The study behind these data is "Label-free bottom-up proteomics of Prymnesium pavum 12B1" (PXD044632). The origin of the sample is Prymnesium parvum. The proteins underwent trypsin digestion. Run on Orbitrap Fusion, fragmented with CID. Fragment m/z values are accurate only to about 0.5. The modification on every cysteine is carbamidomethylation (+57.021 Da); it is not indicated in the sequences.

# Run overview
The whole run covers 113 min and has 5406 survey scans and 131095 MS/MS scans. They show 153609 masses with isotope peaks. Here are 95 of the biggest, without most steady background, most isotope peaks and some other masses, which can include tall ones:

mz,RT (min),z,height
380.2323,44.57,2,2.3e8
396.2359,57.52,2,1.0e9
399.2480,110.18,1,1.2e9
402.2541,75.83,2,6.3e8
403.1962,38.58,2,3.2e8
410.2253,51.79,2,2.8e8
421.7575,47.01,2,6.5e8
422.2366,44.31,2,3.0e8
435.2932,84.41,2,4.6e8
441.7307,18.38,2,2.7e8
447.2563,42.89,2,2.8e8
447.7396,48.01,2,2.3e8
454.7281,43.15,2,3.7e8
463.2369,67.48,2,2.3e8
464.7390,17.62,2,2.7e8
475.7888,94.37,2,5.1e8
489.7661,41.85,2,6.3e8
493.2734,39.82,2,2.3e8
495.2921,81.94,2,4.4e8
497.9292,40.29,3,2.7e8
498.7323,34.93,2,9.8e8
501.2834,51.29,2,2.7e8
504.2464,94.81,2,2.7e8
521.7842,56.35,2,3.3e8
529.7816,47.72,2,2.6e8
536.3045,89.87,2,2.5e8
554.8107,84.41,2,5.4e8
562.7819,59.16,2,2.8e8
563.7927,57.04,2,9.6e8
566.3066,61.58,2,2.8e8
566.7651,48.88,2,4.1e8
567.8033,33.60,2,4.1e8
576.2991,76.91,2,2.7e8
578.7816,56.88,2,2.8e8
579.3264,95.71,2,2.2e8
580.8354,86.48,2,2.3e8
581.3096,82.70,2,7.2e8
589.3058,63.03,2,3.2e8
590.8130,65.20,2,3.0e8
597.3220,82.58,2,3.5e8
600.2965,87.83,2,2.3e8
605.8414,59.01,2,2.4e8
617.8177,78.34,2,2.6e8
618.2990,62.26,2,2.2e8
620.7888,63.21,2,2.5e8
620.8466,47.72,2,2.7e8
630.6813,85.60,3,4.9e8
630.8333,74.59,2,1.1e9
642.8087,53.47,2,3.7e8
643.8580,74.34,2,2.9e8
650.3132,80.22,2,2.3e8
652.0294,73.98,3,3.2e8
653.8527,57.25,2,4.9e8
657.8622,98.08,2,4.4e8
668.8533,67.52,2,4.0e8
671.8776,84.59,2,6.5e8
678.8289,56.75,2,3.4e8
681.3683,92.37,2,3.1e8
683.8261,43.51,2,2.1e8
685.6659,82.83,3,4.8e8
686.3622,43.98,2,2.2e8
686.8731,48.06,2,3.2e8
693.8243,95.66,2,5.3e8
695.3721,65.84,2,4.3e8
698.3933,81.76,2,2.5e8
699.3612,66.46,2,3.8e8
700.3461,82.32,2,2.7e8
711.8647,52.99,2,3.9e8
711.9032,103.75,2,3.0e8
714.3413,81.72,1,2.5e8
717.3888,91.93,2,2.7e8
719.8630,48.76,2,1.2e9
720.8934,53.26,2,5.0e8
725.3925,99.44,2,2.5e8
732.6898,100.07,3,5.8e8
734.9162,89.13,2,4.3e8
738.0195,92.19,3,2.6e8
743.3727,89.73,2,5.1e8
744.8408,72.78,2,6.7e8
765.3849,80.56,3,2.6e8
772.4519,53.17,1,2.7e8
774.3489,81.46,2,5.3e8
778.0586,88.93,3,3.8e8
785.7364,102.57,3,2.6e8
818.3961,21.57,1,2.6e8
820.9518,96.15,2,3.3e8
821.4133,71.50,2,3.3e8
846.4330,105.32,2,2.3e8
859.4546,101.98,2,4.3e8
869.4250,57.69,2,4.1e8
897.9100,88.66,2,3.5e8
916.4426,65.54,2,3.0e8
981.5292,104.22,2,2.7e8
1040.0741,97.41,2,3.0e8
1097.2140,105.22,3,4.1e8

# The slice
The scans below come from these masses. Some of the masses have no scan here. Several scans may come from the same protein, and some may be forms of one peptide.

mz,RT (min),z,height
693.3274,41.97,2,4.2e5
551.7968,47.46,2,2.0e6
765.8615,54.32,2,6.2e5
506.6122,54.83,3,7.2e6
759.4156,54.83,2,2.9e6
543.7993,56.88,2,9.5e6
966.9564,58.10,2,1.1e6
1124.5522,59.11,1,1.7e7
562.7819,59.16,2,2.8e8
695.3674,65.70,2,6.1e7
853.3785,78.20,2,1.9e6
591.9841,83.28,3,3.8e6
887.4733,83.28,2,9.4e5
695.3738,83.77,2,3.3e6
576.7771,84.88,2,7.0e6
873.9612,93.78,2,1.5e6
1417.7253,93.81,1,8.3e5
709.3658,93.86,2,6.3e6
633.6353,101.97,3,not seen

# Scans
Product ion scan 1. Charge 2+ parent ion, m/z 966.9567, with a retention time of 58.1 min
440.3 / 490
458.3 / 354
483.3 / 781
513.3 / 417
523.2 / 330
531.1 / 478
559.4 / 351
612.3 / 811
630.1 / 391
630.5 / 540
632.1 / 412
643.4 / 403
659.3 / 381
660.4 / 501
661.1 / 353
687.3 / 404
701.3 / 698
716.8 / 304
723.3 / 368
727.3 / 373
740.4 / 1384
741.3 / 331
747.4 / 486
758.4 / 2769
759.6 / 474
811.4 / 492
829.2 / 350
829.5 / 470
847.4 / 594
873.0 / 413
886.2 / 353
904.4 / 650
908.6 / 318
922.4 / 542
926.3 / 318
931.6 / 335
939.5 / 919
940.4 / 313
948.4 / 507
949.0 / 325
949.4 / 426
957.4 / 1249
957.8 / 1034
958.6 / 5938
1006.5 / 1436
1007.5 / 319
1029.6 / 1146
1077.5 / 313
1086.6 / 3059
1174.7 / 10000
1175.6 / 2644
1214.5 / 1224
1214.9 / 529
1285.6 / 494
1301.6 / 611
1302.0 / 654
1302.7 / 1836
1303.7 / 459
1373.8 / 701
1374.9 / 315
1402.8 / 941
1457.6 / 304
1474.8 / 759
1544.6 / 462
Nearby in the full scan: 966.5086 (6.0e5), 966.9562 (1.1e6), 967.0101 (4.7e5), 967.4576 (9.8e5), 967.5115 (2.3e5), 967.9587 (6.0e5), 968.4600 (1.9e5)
Suggested sequence: SADDAATSQGAPNSTGLELK 0.99
Fragment annotation:
  513.3 b6-H2O
  531.1 b6
  559.4 y5
  643.4 y6-NH3
  660.4 y6
  701.3 b8-H2O
  747.4 y7
  847.4 b9
  904.4 b10
  957.4 b11-H2O
  957.8 parent-H2O²⁺
  958.6 y9
  1029.6 y10
  1086.6 y11
  1214.5 y12
  1402.8 y14
  1544.6 b17

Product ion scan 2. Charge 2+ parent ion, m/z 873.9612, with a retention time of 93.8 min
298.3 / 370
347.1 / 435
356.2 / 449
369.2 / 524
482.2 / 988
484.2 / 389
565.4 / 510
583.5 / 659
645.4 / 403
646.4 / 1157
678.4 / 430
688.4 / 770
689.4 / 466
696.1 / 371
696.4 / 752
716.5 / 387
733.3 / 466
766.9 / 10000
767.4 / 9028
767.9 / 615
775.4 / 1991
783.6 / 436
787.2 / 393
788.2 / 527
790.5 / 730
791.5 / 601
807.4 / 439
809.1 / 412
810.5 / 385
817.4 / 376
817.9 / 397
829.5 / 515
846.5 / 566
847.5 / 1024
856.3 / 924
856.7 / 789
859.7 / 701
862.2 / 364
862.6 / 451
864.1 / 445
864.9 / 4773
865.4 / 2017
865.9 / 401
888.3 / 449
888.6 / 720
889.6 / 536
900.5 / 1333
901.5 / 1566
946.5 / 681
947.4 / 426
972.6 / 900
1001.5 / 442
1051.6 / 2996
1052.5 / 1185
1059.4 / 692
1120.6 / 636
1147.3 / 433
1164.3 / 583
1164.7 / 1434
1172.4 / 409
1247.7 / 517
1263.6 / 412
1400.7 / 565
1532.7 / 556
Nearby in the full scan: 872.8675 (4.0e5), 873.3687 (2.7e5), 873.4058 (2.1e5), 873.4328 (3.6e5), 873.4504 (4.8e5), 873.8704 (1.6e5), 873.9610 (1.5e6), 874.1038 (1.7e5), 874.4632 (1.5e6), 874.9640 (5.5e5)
Suggested sequence: ITPGDVIYIEANSGAVK 0.99
Fragment annotation:
  369.2 b4
  484.2 b5
  565.4 b6-H2O
  646.4 y7
  678.4 b7-H2O
  696.4 b7
  766.9 y15²⁺
  775.4 y8
  817.4 y16²⁺
  859.7 b8
  864.9 parent-H2O²⁺
  888.6 y9
  972.6 b9
  1051.6 y10
  1052.5 y10 M+1
  1164.7 y11

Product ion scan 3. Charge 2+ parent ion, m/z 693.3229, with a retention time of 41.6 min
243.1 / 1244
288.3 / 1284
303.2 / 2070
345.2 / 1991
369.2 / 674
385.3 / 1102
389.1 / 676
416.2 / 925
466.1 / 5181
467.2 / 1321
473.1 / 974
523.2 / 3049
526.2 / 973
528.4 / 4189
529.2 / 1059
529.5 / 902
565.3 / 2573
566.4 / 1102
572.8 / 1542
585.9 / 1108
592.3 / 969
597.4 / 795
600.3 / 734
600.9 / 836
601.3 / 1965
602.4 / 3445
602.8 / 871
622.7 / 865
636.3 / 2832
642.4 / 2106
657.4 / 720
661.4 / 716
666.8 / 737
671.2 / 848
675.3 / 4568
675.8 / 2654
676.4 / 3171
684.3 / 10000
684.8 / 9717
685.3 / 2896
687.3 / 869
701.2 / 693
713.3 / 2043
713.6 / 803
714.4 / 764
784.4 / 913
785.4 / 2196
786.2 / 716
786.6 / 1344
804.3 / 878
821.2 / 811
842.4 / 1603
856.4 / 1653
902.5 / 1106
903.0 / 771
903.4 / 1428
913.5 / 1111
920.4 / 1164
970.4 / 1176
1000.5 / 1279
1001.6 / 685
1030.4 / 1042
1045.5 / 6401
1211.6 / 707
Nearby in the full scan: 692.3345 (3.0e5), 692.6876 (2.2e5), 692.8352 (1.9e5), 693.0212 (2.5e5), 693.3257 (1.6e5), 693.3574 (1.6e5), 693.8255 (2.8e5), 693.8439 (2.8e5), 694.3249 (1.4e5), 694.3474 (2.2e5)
Suggested sequence: GQETNGYAVYQR 0.99
Fragment annotation:
  303.2 y2
  416.2 b4
  466.1 y3
  467.2 y3 M+1
  565.3 y4
  566.4 y4 M+1
  600.9 y10²⁺
  636.3 y5
  684.3 parent-H2O²⁺
  804.3 b8-NH3
  856.4 y7
  903.4 b9-NH3
  920.4 b9
  970.4 y8
  1211.6 b11

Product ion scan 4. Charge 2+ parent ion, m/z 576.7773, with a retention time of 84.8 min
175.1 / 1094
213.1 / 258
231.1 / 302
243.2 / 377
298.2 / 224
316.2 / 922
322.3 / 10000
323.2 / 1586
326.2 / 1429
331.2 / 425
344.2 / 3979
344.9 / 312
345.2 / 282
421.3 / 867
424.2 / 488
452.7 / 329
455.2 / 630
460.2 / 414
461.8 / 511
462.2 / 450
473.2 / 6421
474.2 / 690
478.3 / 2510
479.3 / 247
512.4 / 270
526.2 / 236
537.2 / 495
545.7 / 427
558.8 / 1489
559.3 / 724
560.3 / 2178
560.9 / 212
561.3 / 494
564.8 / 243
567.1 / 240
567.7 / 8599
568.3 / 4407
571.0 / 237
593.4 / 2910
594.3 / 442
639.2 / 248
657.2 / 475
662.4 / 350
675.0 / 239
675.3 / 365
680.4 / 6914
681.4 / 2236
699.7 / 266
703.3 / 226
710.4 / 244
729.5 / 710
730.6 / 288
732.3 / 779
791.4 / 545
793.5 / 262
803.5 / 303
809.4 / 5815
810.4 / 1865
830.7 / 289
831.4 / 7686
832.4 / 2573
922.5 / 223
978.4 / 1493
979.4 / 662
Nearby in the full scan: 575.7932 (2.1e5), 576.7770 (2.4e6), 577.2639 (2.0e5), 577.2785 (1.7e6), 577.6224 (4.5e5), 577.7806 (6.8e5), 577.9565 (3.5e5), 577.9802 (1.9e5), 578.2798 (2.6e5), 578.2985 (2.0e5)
Suggested sequence: (+27.99)-TTLESDGVFR 0.90
Fragment annotation:
  175.1 y1
  213.1 b2-H2O
  231.1 b2
  316.2 a3
  322.3 y2
  326.2 b3-H2O
  344.2 b3
  421.3 y3
  455.2 b4-H2O
  460.2 y4-H2O
  461.8 y8²⁺
  473.2 b4
  474.2 b4 M+1
  478.3 y4
  479.3 y4 M+1
  512.4 y9²⁺
  560.3 b5
  567.7 parent-H2O²⁺
  593.4 y5
  594.3 y5 M+1
  657.2 b6-H2O
  662.4 y6-H2O
  675.3 b6
  680.4 y6
  681.4 y6 M+1
  732.3 b7
  791.4 y7-H2O
  809.4 y7
  810.4 y7 M+1
  831.4 b8
  832.4 b8 M+1
  922.5 y8
  978.4 b9
  979.4 b9 M+1

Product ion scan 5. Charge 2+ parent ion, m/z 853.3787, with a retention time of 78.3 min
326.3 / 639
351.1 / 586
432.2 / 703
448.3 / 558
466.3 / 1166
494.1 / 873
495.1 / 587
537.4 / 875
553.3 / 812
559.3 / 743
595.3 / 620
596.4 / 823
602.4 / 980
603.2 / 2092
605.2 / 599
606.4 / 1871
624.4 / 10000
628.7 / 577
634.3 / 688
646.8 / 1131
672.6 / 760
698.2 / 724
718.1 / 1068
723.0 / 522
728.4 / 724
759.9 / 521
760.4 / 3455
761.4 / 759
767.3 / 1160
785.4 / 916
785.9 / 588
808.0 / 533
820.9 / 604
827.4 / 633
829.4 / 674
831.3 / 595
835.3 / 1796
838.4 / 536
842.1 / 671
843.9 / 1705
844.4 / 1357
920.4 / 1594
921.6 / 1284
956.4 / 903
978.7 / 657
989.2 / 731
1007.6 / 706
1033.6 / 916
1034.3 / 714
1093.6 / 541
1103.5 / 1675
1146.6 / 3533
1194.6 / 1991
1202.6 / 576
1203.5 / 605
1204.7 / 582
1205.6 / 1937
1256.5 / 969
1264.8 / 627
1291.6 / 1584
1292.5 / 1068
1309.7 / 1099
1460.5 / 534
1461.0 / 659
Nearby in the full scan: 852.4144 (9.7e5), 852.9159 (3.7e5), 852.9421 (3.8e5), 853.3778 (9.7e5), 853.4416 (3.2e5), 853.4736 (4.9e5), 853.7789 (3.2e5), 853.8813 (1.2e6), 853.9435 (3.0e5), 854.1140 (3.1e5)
Suggested sequence: EGPLDTDGASEAMADVK 0.99
Fragment annotation:
  432.2 y4
  595.3 b6-H2O
  634.3 y6
  728.4 b7
  760.4 y15²⁺
  767.3 b8-H2O
  785.4 b8
  838.4 b9-H2O
  844.4 parent-H2O²⁺
  978.7 y10
  1093.6 y11
  1194.6 y12
  1256.5 b13-H2O
  1291.6 y13-H2O
  1292.5 y13-H2O M+1
  1309.7 y13
  1460.5 b15

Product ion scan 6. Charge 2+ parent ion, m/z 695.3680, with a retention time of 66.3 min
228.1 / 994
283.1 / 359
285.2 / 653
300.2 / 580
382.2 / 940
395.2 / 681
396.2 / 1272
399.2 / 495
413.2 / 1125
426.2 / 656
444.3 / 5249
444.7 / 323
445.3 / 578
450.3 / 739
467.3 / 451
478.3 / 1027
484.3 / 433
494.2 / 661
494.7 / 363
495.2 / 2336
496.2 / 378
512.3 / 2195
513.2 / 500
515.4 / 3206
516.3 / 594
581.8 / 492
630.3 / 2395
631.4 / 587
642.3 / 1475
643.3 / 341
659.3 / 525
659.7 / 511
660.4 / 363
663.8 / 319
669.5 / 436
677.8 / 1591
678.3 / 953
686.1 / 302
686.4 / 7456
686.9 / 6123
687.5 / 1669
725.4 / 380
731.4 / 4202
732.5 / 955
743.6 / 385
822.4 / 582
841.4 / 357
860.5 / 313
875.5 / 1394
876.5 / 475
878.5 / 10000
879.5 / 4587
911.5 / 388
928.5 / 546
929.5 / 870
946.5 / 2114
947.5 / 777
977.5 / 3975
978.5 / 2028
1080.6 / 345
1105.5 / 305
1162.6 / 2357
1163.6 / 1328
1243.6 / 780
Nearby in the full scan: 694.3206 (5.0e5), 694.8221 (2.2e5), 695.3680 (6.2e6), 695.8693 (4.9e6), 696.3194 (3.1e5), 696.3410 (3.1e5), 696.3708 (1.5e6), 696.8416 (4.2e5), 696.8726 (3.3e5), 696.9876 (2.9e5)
Suggested sequence: LNGQVFTDAPTVK 0.99
Fragment annotation:
  228.1 b2
  285.2 b3
  395.2 b4-H2O
  396.2 b4-NH3
  413.2 b4
  426.2 y4-H2O
  444.3 y4
  484.3 a5
  494.2 b5-H2O
  495.2 b5-NH3
  496.2 b5-NH3 M+1
  512.3 b5
  513.2 b5 M+1
  515.4 y5
  516.3 y5 M+1
  581.8 y11²⁺
  630.3 y6
  642.3 b6-NH3
  643.3 b6-NH3 M+1
  659.3 b6
  686.4 parent-H2O²⁺
  731.4 y7
  732.5 y7 M+1
  860.5 y8-H2O
  875.5 b8
  876.5 b8 M+1
  878.5 y8
  879.5 y8 M+1
  928.5 b9-H2O
  929.5 b9-NH3
  946.5 b9
  947.5 b9 M+1
  977.5 y9
  978.5 y9 M+1
  1162.6 y11
  1163.6 y11 M+1
  1243.6 b12

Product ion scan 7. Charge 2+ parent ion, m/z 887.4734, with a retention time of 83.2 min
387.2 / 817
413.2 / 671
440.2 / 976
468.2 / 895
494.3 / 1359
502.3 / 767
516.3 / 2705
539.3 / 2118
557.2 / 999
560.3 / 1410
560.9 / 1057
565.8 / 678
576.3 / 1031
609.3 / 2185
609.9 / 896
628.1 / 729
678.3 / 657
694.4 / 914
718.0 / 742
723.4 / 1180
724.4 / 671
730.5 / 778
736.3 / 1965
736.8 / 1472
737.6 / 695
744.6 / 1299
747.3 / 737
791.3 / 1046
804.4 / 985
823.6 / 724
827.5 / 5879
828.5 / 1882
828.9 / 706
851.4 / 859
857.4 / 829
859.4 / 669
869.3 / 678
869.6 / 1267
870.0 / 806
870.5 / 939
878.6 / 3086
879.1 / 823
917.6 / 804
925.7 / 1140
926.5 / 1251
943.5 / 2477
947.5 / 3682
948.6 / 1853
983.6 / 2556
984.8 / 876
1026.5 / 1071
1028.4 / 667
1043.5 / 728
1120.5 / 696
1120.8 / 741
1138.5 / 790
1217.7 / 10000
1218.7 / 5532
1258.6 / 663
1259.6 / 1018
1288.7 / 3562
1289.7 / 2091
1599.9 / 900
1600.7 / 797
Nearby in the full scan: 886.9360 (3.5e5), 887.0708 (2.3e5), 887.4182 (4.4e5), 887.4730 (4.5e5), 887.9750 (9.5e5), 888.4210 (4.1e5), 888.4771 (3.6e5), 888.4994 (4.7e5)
Suggested sequence: GTEVVAPHGVPVDLLDR 0.99
Fragment annotation:
  387.2 b4
  468.2 b5-H2O
  516.3 y4
  539.3 b6-H2O
  557.2 b6
  560.9 y10²⁺
  609.3 y11²⁺
  694.4 y13²⁺
  730.5 y6
  791.3 b8
  827.5 y7
  828.5 y7 M+1
  878.6 parent-H2O²⁺
  926.5 y8
  947.5 b10
  948.6 b10 M+1
  983.6 y9
  984.8 y9 M+1
  1026.5 b11-H2O
  1120.5 y10
  1217.7 y11
  1218.7 y11 M+1
  1258.6 b13
  1288.7 y12
  1289.7 y12 M+1
  1599.9 b16
  1600.7 b16 M+1

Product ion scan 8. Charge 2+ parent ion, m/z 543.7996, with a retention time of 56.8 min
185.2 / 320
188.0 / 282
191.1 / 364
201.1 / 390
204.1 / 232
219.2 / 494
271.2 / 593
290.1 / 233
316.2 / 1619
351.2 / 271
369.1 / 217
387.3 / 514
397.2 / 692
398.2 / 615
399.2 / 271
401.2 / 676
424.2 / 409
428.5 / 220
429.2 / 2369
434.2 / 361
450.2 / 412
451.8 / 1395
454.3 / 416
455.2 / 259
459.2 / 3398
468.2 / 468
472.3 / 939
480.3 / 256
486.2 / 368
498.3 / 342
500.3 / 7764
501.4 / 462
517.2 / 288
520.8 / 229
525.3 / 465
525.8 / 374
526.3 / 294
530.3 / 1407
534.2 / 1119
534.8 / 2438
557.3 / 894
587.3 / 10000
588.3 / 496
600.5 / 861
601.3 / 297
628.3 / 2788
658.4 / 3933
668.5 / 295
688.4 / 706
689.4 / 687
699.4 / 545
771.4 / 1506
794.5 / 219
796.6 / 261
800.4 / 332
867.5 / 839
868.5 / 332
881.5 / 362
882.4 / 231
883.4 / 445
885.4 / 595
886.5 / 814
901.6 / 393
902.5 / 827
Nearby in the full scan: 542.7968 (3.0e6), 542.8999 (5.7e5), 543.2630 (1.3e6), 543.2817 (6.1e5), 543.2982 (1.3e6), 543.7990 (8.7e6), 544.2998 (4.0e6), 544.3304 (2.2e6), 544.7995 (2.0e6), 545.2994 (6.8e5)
Suggested sequence: ALMLAGAPGTGK 0.99
Fragment annotation:
  185.2 b2
  204.1 y2
  316.2 b3
  401.2 a4
  429.2 b4
  451.8 y10²⁺
  459.2 y5
  472.3 a5
  500.3 b5
  501.4 b5 M+1
  530.3 y6
  534.8 parent-H2O²⁺
  557.3 b6
  587.3 y7
  588.3 y7 M+1
  628.3 b7
  658.4 y8
  771.4 y9
  883.4 b10
  885.4 y10-NH3
  902.5 y10

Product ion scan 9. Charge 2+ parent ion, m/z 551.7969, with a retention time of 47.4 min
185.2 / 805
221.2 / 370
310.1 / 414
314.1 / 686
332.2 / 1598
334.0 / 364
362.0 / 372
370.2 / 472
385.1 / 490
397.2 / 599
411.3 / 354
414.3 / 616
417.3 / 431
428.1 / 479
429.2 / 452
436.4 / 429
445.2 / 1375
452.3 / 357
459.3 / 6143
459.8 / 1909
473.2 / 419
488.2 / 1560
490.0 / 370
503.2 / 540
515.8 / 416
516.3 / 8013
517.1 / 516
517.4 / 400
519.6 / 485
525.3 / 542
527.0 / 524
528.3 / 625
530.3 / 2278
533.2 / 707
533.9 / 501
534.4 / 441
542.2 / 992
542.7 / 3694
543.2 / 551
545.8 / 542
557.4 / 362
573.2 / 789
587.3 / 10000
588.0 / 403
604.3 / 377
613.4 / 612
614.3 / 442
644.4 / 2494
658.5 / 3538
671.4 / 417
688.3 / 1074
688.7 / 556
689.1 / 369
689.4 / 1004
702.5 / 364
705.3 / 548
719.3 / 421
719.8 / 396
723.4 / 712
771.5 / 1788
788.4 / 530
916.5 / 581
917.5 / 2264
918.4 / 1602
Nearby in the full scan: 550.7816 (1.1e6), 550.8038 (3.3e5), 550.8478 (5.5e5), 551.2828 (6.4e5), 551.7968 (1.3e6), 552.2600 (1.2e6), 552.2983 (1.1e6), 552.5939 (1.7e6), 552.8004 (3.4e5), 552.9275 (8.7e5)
Compared with scan 8, this peptide measures about 15.99 Da heavier. Recurring here: scan 8's b2, y5, y6, y7, y8 and y9. Moved by the same mass, divided by the ion's charge: scan 8's b3 to 332.2, b4 to 445.2, b5 to 516.3, b7 to 644.4, y10²⁺ to 459.8.
Suggested sequence: ALM(+15.99)LAGAPGTGK 0.99
Fragment annotation:
  185.2 b2
  314.1 b3-H2O
  332.2 b3
  417.3 a4
  445.2 b4
  459.3 y5
  459.8 y10²⁺
  488.2 a5
  516.3 b5
  530.3 y6
  542.7 parent-H2O²⁺
  587.3 y7
  644.4 b7
  658.5 y8
  723.4 b8-H2O
  771.5 y9

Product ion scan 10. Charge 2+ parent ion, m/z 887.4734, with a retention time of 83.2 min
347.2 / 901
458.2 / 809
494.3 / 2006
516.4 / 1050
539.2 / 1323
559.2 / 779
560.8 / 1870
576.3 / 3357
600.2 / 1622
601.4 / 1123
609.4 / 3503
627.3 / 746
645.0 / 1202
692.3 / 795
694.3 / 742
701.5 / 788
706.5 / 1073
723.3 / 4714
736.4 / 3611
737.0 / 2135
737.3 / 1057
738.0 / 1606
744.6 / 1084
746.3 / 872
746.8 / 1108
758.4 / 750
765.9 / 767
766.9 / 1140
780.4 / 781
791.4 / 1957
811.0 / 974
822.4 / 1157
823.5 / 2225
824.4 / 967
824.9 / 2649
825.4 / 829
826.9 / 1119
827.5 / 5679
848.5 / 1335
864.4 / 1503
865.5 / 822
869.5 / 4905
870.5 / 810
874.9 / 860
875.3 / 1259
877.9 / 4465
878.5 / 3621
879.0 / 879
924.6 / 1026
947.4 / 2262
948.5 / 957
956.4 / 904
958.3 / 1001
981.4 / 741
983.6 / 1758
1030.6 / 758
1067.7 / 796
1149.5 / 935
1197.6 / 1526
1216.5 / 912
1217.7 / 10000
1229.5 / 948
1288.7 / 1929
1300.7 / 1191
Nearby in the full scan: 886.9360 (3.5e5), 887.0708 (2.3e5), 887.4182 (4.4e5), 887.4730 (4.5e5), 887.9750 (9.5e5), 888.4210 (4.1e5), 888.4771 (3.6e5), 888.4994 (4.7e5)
Same precursor as scan 7 and at about the same time. Recurring here: that scan's y4, y7, y9, y10²⁺, y11, y11²⁺, y12 and y13²⁺.
Suggested sequence: GTEVVAPHGVPVDLLDR 0.99
Fragment annotation:
  458.2 a5
  516.4 y4
  560.8 y10²⁺
  609.4 y11²⁺
  645.0 y12²⁺
  694.3 y13²⁺
  791.4 b8
  827.5 y7
  848.5 b9
  878.5 parent-H2O²⁺
  947.4 b10
  948.5 b10 M+1
  983.6 y9
  1217.7 y11
  1288.7 y12

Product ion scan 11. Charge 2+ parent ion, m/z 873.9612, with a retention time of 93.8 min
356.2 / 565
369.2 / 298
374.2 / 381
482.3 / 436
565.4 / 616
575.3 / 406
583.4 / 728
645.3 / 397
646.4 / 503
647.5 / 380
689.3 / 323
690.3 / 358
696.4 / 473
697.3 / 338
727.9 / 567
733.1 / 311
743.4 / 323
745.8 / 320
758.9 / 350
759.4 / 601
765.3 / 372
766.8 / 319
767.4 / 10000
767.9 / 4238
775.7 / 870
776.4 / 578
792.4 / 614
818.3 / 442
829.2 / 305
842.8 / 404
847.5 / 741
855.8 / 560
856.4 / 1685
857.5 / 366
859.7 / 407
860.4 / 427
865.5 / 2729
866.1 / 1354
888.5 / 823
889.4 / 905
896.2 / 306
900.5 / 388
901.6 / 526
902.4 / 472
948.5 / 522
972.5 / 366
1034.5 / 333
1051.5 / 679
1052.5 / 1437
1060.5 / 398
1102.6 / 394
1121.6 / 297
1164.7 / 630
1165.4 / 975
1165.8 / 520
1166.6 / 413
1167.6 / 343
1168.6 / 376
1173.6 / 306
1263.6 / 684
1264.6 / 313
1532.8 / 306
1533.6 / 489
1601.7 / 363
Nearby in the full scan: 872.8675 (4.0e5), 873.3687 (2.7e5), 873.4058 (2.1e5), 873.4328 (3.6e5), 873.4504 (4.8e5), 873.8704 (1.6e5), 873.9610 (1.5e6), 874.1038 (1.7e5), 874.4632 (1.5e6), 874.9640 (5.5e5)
The same precursor as scan 2 and at about the same time. Shared peaks include that scan's b4, b7, b9, y7, y8, y9, y10 and y11.
Suggested sequence: ITPGDVIYIEANSGAVK 0.99
Fragment annotation:
  356.2 y4-H2O
  369.2 b4
  374.2 y4
  565.4 b6-H2O
  575.3 y6
  583.4 b6
  646.4 y7
  696.4 b7
  775.7 y8
  888.5 y9
  972.5 b9
  1034.5 y10-NH3
  1051.5 y10
  1164.7 y11
  1263.6 y12
  1264.6 y12 M+1
  1532.8 y15

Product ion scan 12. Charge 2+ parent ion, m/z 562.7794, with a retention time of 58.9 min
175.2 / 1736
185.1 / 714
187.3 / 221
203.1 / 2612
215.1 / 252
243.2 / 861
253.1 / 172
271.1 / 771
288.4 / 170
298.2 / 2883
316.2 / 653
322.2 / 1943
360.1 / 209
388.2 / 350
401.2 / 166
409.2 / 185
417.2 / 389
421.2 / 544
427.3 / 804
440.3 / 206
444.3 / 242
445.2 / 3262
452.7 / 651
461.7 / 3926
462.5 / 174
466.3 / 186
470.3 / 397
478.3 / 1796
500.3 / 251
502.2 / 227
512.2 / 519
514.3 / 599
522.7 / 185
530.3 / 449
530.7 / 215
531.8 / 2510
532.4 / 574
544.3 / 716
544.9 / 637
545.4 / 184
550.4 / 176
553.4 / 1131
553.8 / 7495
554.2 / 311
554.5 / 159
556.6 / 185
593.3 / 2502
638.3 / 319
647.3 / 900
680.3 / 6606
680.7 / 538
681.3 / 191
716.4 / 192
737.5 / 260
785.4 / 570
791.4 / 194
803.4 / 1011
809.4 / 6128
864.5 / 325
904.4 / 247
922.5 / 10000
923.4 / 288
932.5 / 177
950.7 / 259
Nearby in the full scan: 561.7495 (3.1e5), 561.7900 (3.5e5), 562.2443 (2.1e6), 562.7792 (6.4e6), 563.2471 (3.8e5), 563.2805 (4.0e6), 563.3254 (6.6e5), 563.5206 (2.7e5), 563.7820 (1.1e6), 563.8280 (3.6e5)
Against scan 4, the neutral mass is about 28.00 Da lighter. Shared peaks include that scan's y2, y3, y4, y5, y6, y7, y8 and y8²⁺. Moved by the same mass: that scan's b2 to 203.1, b3 to 316.2, b4 to 445.2, b5 to 532.4, b6 to 647.3.
Suggested sequence: TTLESDGVFR 0.99
Fragment annotation:
  175.2 y1 or a2
  185.1 b2-H2O
  203.1 b2
  298.2 b3-H2O
  316.2 b3
  322.2 y2
  417.2 a4
  421.2 y3
  427.3 b4-H2O
  445.2 b4
  461.7 y8²⁺
  478.3 y4
  514.3 b5-H2O
  532.4 b5
  553.8 parent-H2O²⁺
  593.3 y5
  647.3 b6
  680.3 y6
  785.4 b8-H2O
  791.4 y7-H2O
  803.4 b8
  809.4 y7
  904.4 y8-H2O
  922.5 y8
  923.4 y8 M+1
  932.5 b9-H2O

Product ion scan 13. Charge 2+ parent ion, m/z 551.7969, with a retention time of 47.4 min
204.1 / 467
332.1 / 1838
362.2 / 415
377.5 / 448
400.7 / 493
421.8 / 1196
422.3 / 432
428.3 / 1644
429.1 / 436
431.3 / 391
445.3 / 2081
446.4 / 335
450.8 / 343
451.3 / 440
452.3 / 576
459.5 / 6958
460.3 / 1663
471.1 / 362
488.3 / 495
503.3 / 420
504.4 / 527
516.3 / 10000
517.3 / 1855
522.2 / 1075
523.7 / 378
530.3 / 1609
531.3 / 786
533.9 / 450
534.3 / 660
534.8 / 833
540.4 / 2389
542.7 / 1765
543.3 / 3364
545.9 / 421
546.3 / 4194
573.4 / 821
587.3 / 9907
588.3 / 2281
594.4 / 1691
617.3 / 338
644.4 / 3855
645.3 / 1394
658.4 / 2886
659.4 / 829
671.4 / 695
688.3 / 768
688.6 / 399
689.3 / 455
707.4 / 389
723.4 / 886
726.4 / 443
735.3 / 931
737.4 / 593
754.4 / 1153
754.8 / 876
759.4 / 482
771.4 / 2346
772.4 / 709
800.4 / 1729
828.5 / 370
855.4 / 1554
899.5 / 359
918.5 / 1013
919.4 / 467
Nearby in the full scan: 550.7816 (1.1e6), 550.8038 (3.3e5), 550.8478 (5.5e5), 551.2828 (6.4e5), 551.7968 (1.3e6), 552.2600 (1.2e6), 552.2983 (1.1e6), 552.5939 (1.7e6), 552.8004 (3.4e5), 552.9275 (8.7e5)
Same precursor as scan 9 and at about the same time. The peaks in common include scan 9's b4, b5, b7, y5, y6, y7, y8 and y9.
Suggested sequence: ALM(+15.99)LAGAPGTGK 0.99
Fragment annotation:
  204.1 y2
  332.1 b3
  362.2 y4
  428.3 b4-NH3
  429.1 b4-NH3 M+1
  445.3 b4
  446.4 b4 M+1
  459.5 y5
  460.3 y5 M+1
  488.3 a5
  516.3 b5
  517.3 b5 M+1
  530.3 y6
  542.7 parent-H2O²⁺
  573.4 b6
  587.3 y7
  588.3 y7 M+1
  644.4 b7
  645.3 b7 M+1
  658.4 y8
  659.4 y8 M+1
  723.4 b8-H2O
  771.4 y9
  772.4 y9 M+1
  899.5 b10
  918.5 y10
  919.4 y10 M+1

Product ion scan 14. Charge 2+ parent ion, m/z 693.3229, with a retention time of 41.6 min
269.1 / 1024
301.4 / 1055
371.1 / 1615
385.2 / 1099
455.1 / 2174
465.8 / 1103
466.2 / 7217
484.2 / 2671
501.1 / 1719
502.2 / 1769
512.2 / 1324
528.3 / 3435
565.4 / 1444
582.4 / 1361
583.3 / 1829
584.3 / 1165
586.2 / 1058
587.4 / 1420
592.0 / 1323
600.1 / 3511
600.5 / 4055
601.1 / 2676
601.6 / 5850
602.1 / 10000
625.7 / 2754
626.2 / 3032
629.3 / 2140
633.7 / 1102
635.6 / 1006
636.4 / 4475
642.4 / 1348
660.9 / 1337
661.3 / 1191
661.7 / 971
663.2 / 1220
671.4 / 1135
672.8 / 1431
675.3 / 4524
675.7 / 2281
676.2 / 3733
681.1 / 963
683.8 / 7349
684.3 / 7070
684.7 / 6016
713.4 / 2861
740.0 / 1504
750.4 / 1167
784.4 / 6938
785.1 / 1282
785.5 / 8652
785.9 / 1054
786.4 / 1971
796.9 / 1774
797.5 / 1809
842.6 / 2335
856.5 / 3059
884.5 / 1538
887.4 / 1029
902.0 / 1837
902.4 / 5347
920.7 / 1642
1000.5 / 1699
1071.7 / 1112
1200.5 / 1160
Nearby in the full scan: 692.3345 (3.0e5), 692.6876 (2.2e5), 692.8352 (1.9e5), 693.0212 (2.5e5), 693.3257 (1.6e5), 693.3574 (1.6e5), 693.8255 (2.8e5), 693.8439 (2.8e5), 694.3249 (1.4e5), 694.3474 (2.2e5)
The same precursor as scan 3 and at about the same time. The peaks in common include scan 3's y3, y4, y5 and y7.
Suggested sequence: GQETNGYAVYQR 0.99
Fragment annotation:
  466.2 y3
  502.2 a5
  512.2 b5-H2O
  565.4 y4
  587.4 b6
  636.4 y5
  684.3 parent-H2O²⁺
  750.4 b7
  856.5 y7
  902.4 b9-H2O
  1071.7 y9
  1200.5 y10

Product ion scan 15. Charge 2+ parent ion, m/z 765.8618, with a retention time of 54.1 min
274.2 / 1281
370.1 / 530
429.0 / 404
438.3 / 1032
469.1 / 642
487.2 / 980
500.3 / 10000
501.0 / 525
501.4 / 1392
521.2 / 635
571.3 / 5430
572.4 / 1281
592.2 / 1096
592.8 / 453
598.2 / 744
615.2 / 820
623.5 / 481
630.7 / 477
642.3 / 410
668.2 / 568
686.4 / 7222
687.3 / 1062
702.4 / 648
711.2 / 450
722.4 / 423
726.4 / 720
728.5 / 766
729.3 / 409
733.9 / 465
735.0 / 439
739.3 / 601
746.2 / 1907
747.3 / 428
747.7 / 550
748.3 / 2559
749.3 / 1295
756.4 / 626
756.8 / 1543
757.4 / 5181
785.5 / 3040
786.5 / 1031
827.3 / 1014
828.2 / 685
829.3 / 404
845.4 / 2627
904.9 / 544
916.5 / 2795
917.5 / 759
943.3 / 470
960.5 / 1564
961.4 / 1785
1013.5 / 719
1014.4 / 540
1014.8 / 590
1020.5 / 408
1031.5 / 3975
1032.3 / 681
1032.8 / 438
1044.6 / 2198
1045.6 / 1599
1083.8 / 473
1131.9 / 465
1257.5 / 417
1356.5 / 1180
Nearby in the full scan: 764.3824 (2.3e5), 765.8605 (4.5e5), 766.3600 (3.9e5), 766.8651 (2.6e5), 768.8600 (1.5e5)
Suggested sequence: VSDGQQMVDAPEVR 0.99
Fragment annotation:
  274.2 y2 or a3
  487.2 b5
  500.3 y4
  571.3 y5
  572.4 y5 M+1
  598.2 b6-NH3
  615.2 b6
  686.4 y6
  687.3 y6 M+1
  728.5 b7-H2O
  746.2 b7
  747.3 b7 M+1
  756.8 parent-H2O²⁺
  785.5 y7
  786.5 y7 M+1
  845.4 b8
  916.5 y8
  917.5 y8 M+1
  943.3 b9-NH3
  960.5 b9
  1013.5 b10-H2O
  1031.5 b10
  1032.3 b10 M+1
  1044.6 y9
  1045.6 y9 M+1
  1257.5 b12
  1356.5 b13

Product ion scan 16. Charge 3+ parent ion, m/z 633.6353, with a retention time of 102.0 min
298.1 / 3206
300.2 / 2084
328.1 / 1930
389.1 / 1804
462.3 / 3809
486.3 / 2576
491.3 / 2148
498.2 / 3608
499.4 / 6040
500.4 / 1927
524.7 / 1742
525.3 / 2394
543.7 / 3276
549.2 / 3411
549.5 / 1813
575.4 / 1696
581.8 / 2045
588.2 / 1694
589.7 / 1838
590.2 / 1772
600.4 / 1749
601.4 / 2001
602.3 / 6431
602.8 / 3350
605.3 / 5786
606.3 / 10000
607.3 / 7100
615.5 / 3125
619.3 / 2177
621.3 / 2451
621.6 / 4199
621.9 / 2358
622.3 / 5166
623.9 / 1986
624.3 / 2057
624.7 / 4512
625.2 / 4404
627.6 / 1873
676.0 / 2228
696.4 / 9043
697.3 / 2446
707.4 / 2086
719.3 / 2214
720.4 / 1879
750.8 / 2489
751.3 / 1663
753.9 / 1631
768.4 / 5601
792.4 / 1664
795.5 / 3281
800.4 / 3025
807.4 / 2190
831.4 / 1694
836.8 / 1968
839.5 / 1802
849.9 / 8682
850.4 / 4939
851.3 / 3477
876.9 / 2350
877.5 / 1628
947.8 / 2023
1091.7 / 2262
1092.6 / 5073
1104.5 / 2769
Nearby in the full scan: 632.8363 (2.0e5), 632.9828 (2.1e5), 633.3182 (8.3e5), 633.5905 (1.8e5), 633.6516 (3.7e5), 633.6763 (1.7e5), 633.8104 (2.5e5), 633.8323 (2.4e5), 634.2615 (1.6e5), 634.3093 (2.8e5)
Suggested sequence: VPFCPMVGSEVFSSEVK 0.90
Fragment annotation:
  462.3 y4
  486.3 b4-H2O
  543.7 b10-H2O²⁺
  549.2 y5
  601.4 b5
  602.3 b11²⁺
  676.0 b12²⁺
  696.4 y6
  697.3 y6 M+1
  719.3 b13²⁺
  753.9 b14-H2O²⁺
  795.5 y7
  831.4 b7
  876.9 b16²⁺
  1104.5 b10

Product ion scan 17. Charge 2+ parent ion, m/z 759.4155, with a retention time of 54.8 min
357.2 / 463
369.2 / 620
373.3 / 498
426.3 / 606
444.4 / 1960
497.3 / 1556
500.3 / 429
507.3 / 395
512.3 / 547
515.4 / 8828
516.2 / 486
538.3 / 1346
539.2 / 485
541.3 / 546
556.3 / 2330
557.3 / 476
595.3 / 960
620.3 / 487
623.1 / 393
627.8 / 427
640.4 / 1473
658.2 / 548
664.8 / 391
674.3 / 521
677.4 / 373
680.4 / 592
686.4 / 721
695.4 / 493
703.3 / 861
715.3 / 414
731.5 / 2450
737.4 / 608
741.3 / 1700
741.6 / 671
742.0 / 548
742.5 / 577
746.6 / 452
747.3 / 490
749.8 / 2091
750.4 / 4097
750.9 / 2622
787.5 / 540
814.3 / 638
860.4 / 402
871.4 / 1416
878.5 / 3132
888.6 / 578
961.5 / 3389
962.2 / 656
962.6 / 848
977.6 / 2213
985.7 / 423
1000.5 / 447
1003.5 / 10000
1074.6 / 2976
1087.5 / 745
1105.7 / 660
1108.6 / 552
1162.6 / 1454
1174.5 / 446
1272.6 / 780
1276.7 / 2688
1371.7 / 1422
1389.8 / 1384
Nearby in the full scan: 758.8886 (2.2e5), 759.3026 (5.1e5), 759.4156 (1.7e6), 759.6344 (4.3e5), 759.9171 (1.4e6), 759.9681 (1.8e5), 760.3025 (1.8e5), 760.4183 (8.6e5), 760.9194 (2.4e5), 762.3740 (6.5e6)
Against scan 6, this peptide measures about 128.09 Da heavier. Recurring here: scan 6's y4, y5, y7, y8, y9 and y11. Moved by the same mass: that scan's b4 to 541.3 (b5 here), b5 to 640.4 (b6 here), b6 to 787.5 (b7 here), b8 to 1003.5 (b9 here), b9 to 1074.6 (b10 here).
Suggested sequence: KLNGQVFTDAPTVK 0.99
Fragment annotation:
  426.3 y4-H2O
  444.4 y4
  497.3 y5-H2O
  515.4 y5
  541.3 b5
  640.4 b6
  695.4 y13²⁺
  731.5 y7
  750.4 parent-H2O²⁺
  787.5 b7
  871.4 b8-NH3
  878.5 y8
  888.6 b8
  977.6 y9
  985.7 b9-H2O
  1003.5 b9
  1074.6 b10
  1105.7 y10
  1162.6 y11
  1272.6 b12
  1276.7 y12
  1371.7 b13
  1389.8 y13

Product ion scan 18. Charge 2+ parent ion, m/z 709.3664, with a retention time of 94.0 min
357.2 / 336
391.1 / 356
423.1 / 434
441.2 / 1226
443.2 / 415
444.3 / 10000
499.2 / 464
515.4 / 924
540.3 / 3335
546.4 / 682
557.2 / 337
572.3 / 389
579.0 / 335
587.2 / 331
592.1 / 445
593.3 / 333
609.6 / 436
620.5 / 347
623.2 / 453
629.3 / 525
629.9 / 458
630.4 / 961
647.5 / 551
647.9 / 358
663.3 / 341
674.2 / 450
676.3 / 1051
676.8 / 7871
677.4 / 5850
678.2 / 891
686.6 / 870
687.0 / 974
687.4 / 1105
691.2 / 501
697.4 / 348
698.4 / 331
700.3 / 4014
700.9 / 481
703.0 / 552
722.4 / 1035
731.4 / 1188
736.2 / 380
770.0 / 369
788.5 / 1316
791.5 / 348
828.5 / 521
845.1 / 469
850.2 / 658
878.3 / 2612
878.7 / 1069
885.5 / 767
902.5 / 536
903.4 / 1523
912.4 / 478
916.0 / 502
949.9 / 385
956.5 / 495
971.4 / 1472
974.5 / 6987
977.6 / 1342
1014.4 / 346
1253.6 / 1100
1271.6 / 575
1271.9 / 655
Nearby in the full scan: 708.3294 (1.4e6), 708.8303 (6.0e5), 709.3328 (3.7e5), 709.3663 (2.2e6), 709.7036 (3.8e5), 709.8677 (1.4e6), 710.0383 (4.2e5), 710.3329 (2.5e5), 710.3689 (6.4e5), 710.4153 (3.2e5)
Against scan 6, this peptide measures about 28.00 Da heavier. The peaks in common include scan 6's y4, y5, y6, y7, y8 and y9. Shifted by that mass: scan 6's b4 to 441.2, b5 to 540.3, b6 to 687.4, b8 to 903.4, b9 to 974.5.
Suggested sequence: (+27.99)-LNGQVFTDAPTVK 0.90
Fragment annotation:
  441.2 b4
  444.3 y4
  515.4 y5
  540.3 b5
  630.4 y6
  687.4 b6
  700.3 parent-H2O²⁺
  731.4 y7
  788.5 b7
  878.3 y8
  885.5 b8-H2O
  903.4 b8
  956.5 b9-H2O
  974.5 b9
  977.6 y9
  1253.6 b12-H2O
  1271.6 b12

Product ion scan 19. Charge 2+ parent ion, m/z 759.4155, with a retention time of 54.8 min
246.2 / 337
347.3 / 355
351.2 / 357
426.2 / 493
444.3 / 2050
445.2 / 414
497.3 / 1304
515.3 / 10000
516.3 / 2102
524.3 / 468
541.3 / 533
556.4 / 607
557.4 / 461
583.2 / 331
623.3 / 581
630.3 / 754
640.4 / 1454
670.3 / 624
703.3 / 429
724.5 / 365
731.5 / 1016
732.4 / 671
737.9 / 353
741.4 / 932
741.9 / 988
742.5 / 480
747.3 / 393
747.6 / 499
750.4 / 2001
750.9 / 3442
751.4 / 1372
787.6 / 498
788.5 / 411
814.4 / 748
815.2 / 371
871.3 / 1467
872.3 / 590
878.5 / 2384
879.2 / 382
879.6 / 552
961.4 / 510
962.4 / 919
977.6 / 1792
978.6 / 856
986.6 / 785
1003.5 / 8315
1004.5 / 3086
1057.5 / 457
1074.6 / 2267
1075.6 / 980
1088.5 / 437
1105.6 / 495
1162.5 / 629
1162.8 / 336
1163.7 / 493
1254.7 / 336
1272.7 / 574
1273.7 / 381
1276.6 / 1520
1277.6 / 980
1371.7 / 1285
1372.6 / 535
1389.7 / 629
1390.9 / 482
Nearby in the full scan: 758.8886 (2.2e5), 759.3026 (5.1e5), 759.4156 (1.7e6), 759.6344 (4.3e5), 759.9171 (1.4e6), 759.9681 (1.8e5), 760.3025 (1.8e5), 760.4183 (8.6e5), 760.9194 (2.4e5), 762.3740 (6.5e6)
The same precursor as scan 17 and at about the same time. Recurring here: scan 17's y4, y5, y7, y8, y9, y10, y12 and y13.
Suggested sequence: KLNGQVFTDAPTVK 0.99
Fragment annotation:
  246.2 y2
  347.3 y3
  426.2 y4-H2O
  444.3 y4
  445.2 y4 M+1
  497.3 y5-H2O
  515.3 y5
  516.3 y5 M+1
  524.3 b5-NH3
  541.3 b5
  623.3 b6-NH3
  630.3 y6
  640.4 b6
  731.5 y7
  750.9 parent-H2O²⁺
  787.6 b7
  878.5 y8
  977.6 y9
  978.6 y9 M+1
  986.6 b9-NH3
  1003.5 b9
  1004.5 b9 M+1
  1057.5 b10-NH3
  1074.6 b10
  1075.6 b10 M+1
  1088.5 y10-NH3
  1105.6 y10
  1254.7 b12-H2O
  1272.7 b12
  1273.7 b12 M+1
  1276.6 y12
  1277.6 y12 M+1
  1371.7 b13
  1372.6 b13 M+1
  1389.7 y13

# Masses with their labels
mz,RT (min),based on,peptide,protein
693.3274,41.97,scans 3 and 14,GQETNGYAVYQR,TIR domain-containing protein (A0AB34J4V3)
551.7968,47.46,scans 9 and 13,ALM(+15.99)LAGAPGTGK,RuvB-like helicase (A0AB34JUE7)
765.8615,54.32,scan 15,VSDGQQMVDAPEVR,TIR domain-containing protein (A0AB34J4V3)
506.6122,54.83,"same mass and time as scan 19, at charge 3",KLNGQVFTDAPTVK,psbB
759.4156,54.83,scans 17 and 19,KLNGQVFTDAPTVK,psbB
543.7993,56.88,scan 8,ALMLAGAPGTGK,RuvB-like helicase (A0AB34JUE7)
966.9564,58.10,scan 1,SADDAATSQGAPNSTGLELK,non-specific serine/threonine protein kinase (A0AB34JYS0)
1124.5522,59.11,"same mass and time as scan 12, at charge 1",TTLESDGVFR,psbB
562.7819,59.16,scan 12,TTLESDGVFR,psbB
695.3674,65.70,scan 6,LNGQVFTDAPTVK,psbB
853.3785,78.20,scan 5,EGPLDTDGASEAMADVK,non-specific serine/threonine protein kinase (A0AB34JYS0)
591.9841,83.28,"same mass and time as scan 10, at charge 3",GTEVVAPHGVPVDLLDR,RuvB-like helicase (A0AB34JUE7)
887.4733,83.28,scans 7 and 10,GTEVVAPHGVPVDLLDR,RuvB-like helicase (A0AB34JUE7)
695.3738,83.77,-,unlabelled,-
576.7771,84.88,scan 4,(+27.99)-TTLESDGVFR,psbB
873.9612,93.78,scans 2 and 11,ITPGDVIYIEANSGAVK,RuvB-like helicase (A0AB34JUE7)
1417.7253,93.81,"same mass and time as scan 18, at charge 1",(+27.99)-LNGQVFTDAPTVK,psbB
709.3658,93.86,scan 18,(+27.99)-LNGQVFTDAPTVK,psbB
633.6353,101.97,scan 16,VPFCPMVGSEVFSSEVK,RuvB-like helicase (A0AB34JUE7)

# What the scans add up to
- Scans 1 and 5: 2 peptides of non-specific serine/threonine protein kinase (AB1Y20_020895, A0AB34JYS0). These scans cover residues 107-126 and 519-535 of its 542 residues.
- Scans 2, 7, 8, 9, 10, 11, 13 and 16: 4 peptides of RuvB-like helicase (AB1Y20_020342, A0AB34JUE7). These scans cover residues 65-76, 91-107, 185-201 and 340-356 of its 455 residues.
- Scans 3, 14 and 15: 2 peptides of TIR domain-containing protein (AB1Y20_005630, A0AB34J4V3). These scans cover residues 316-329 and 573-584 of its 1056 residues.
- Scans 4, 6, 12, 17, 18 and 19: 3 peptides of Photosystem II CP47 reaction center protein (psbB, Q2WEE6). These scans cover residues 383-396 and 413-422 of its 453 residues.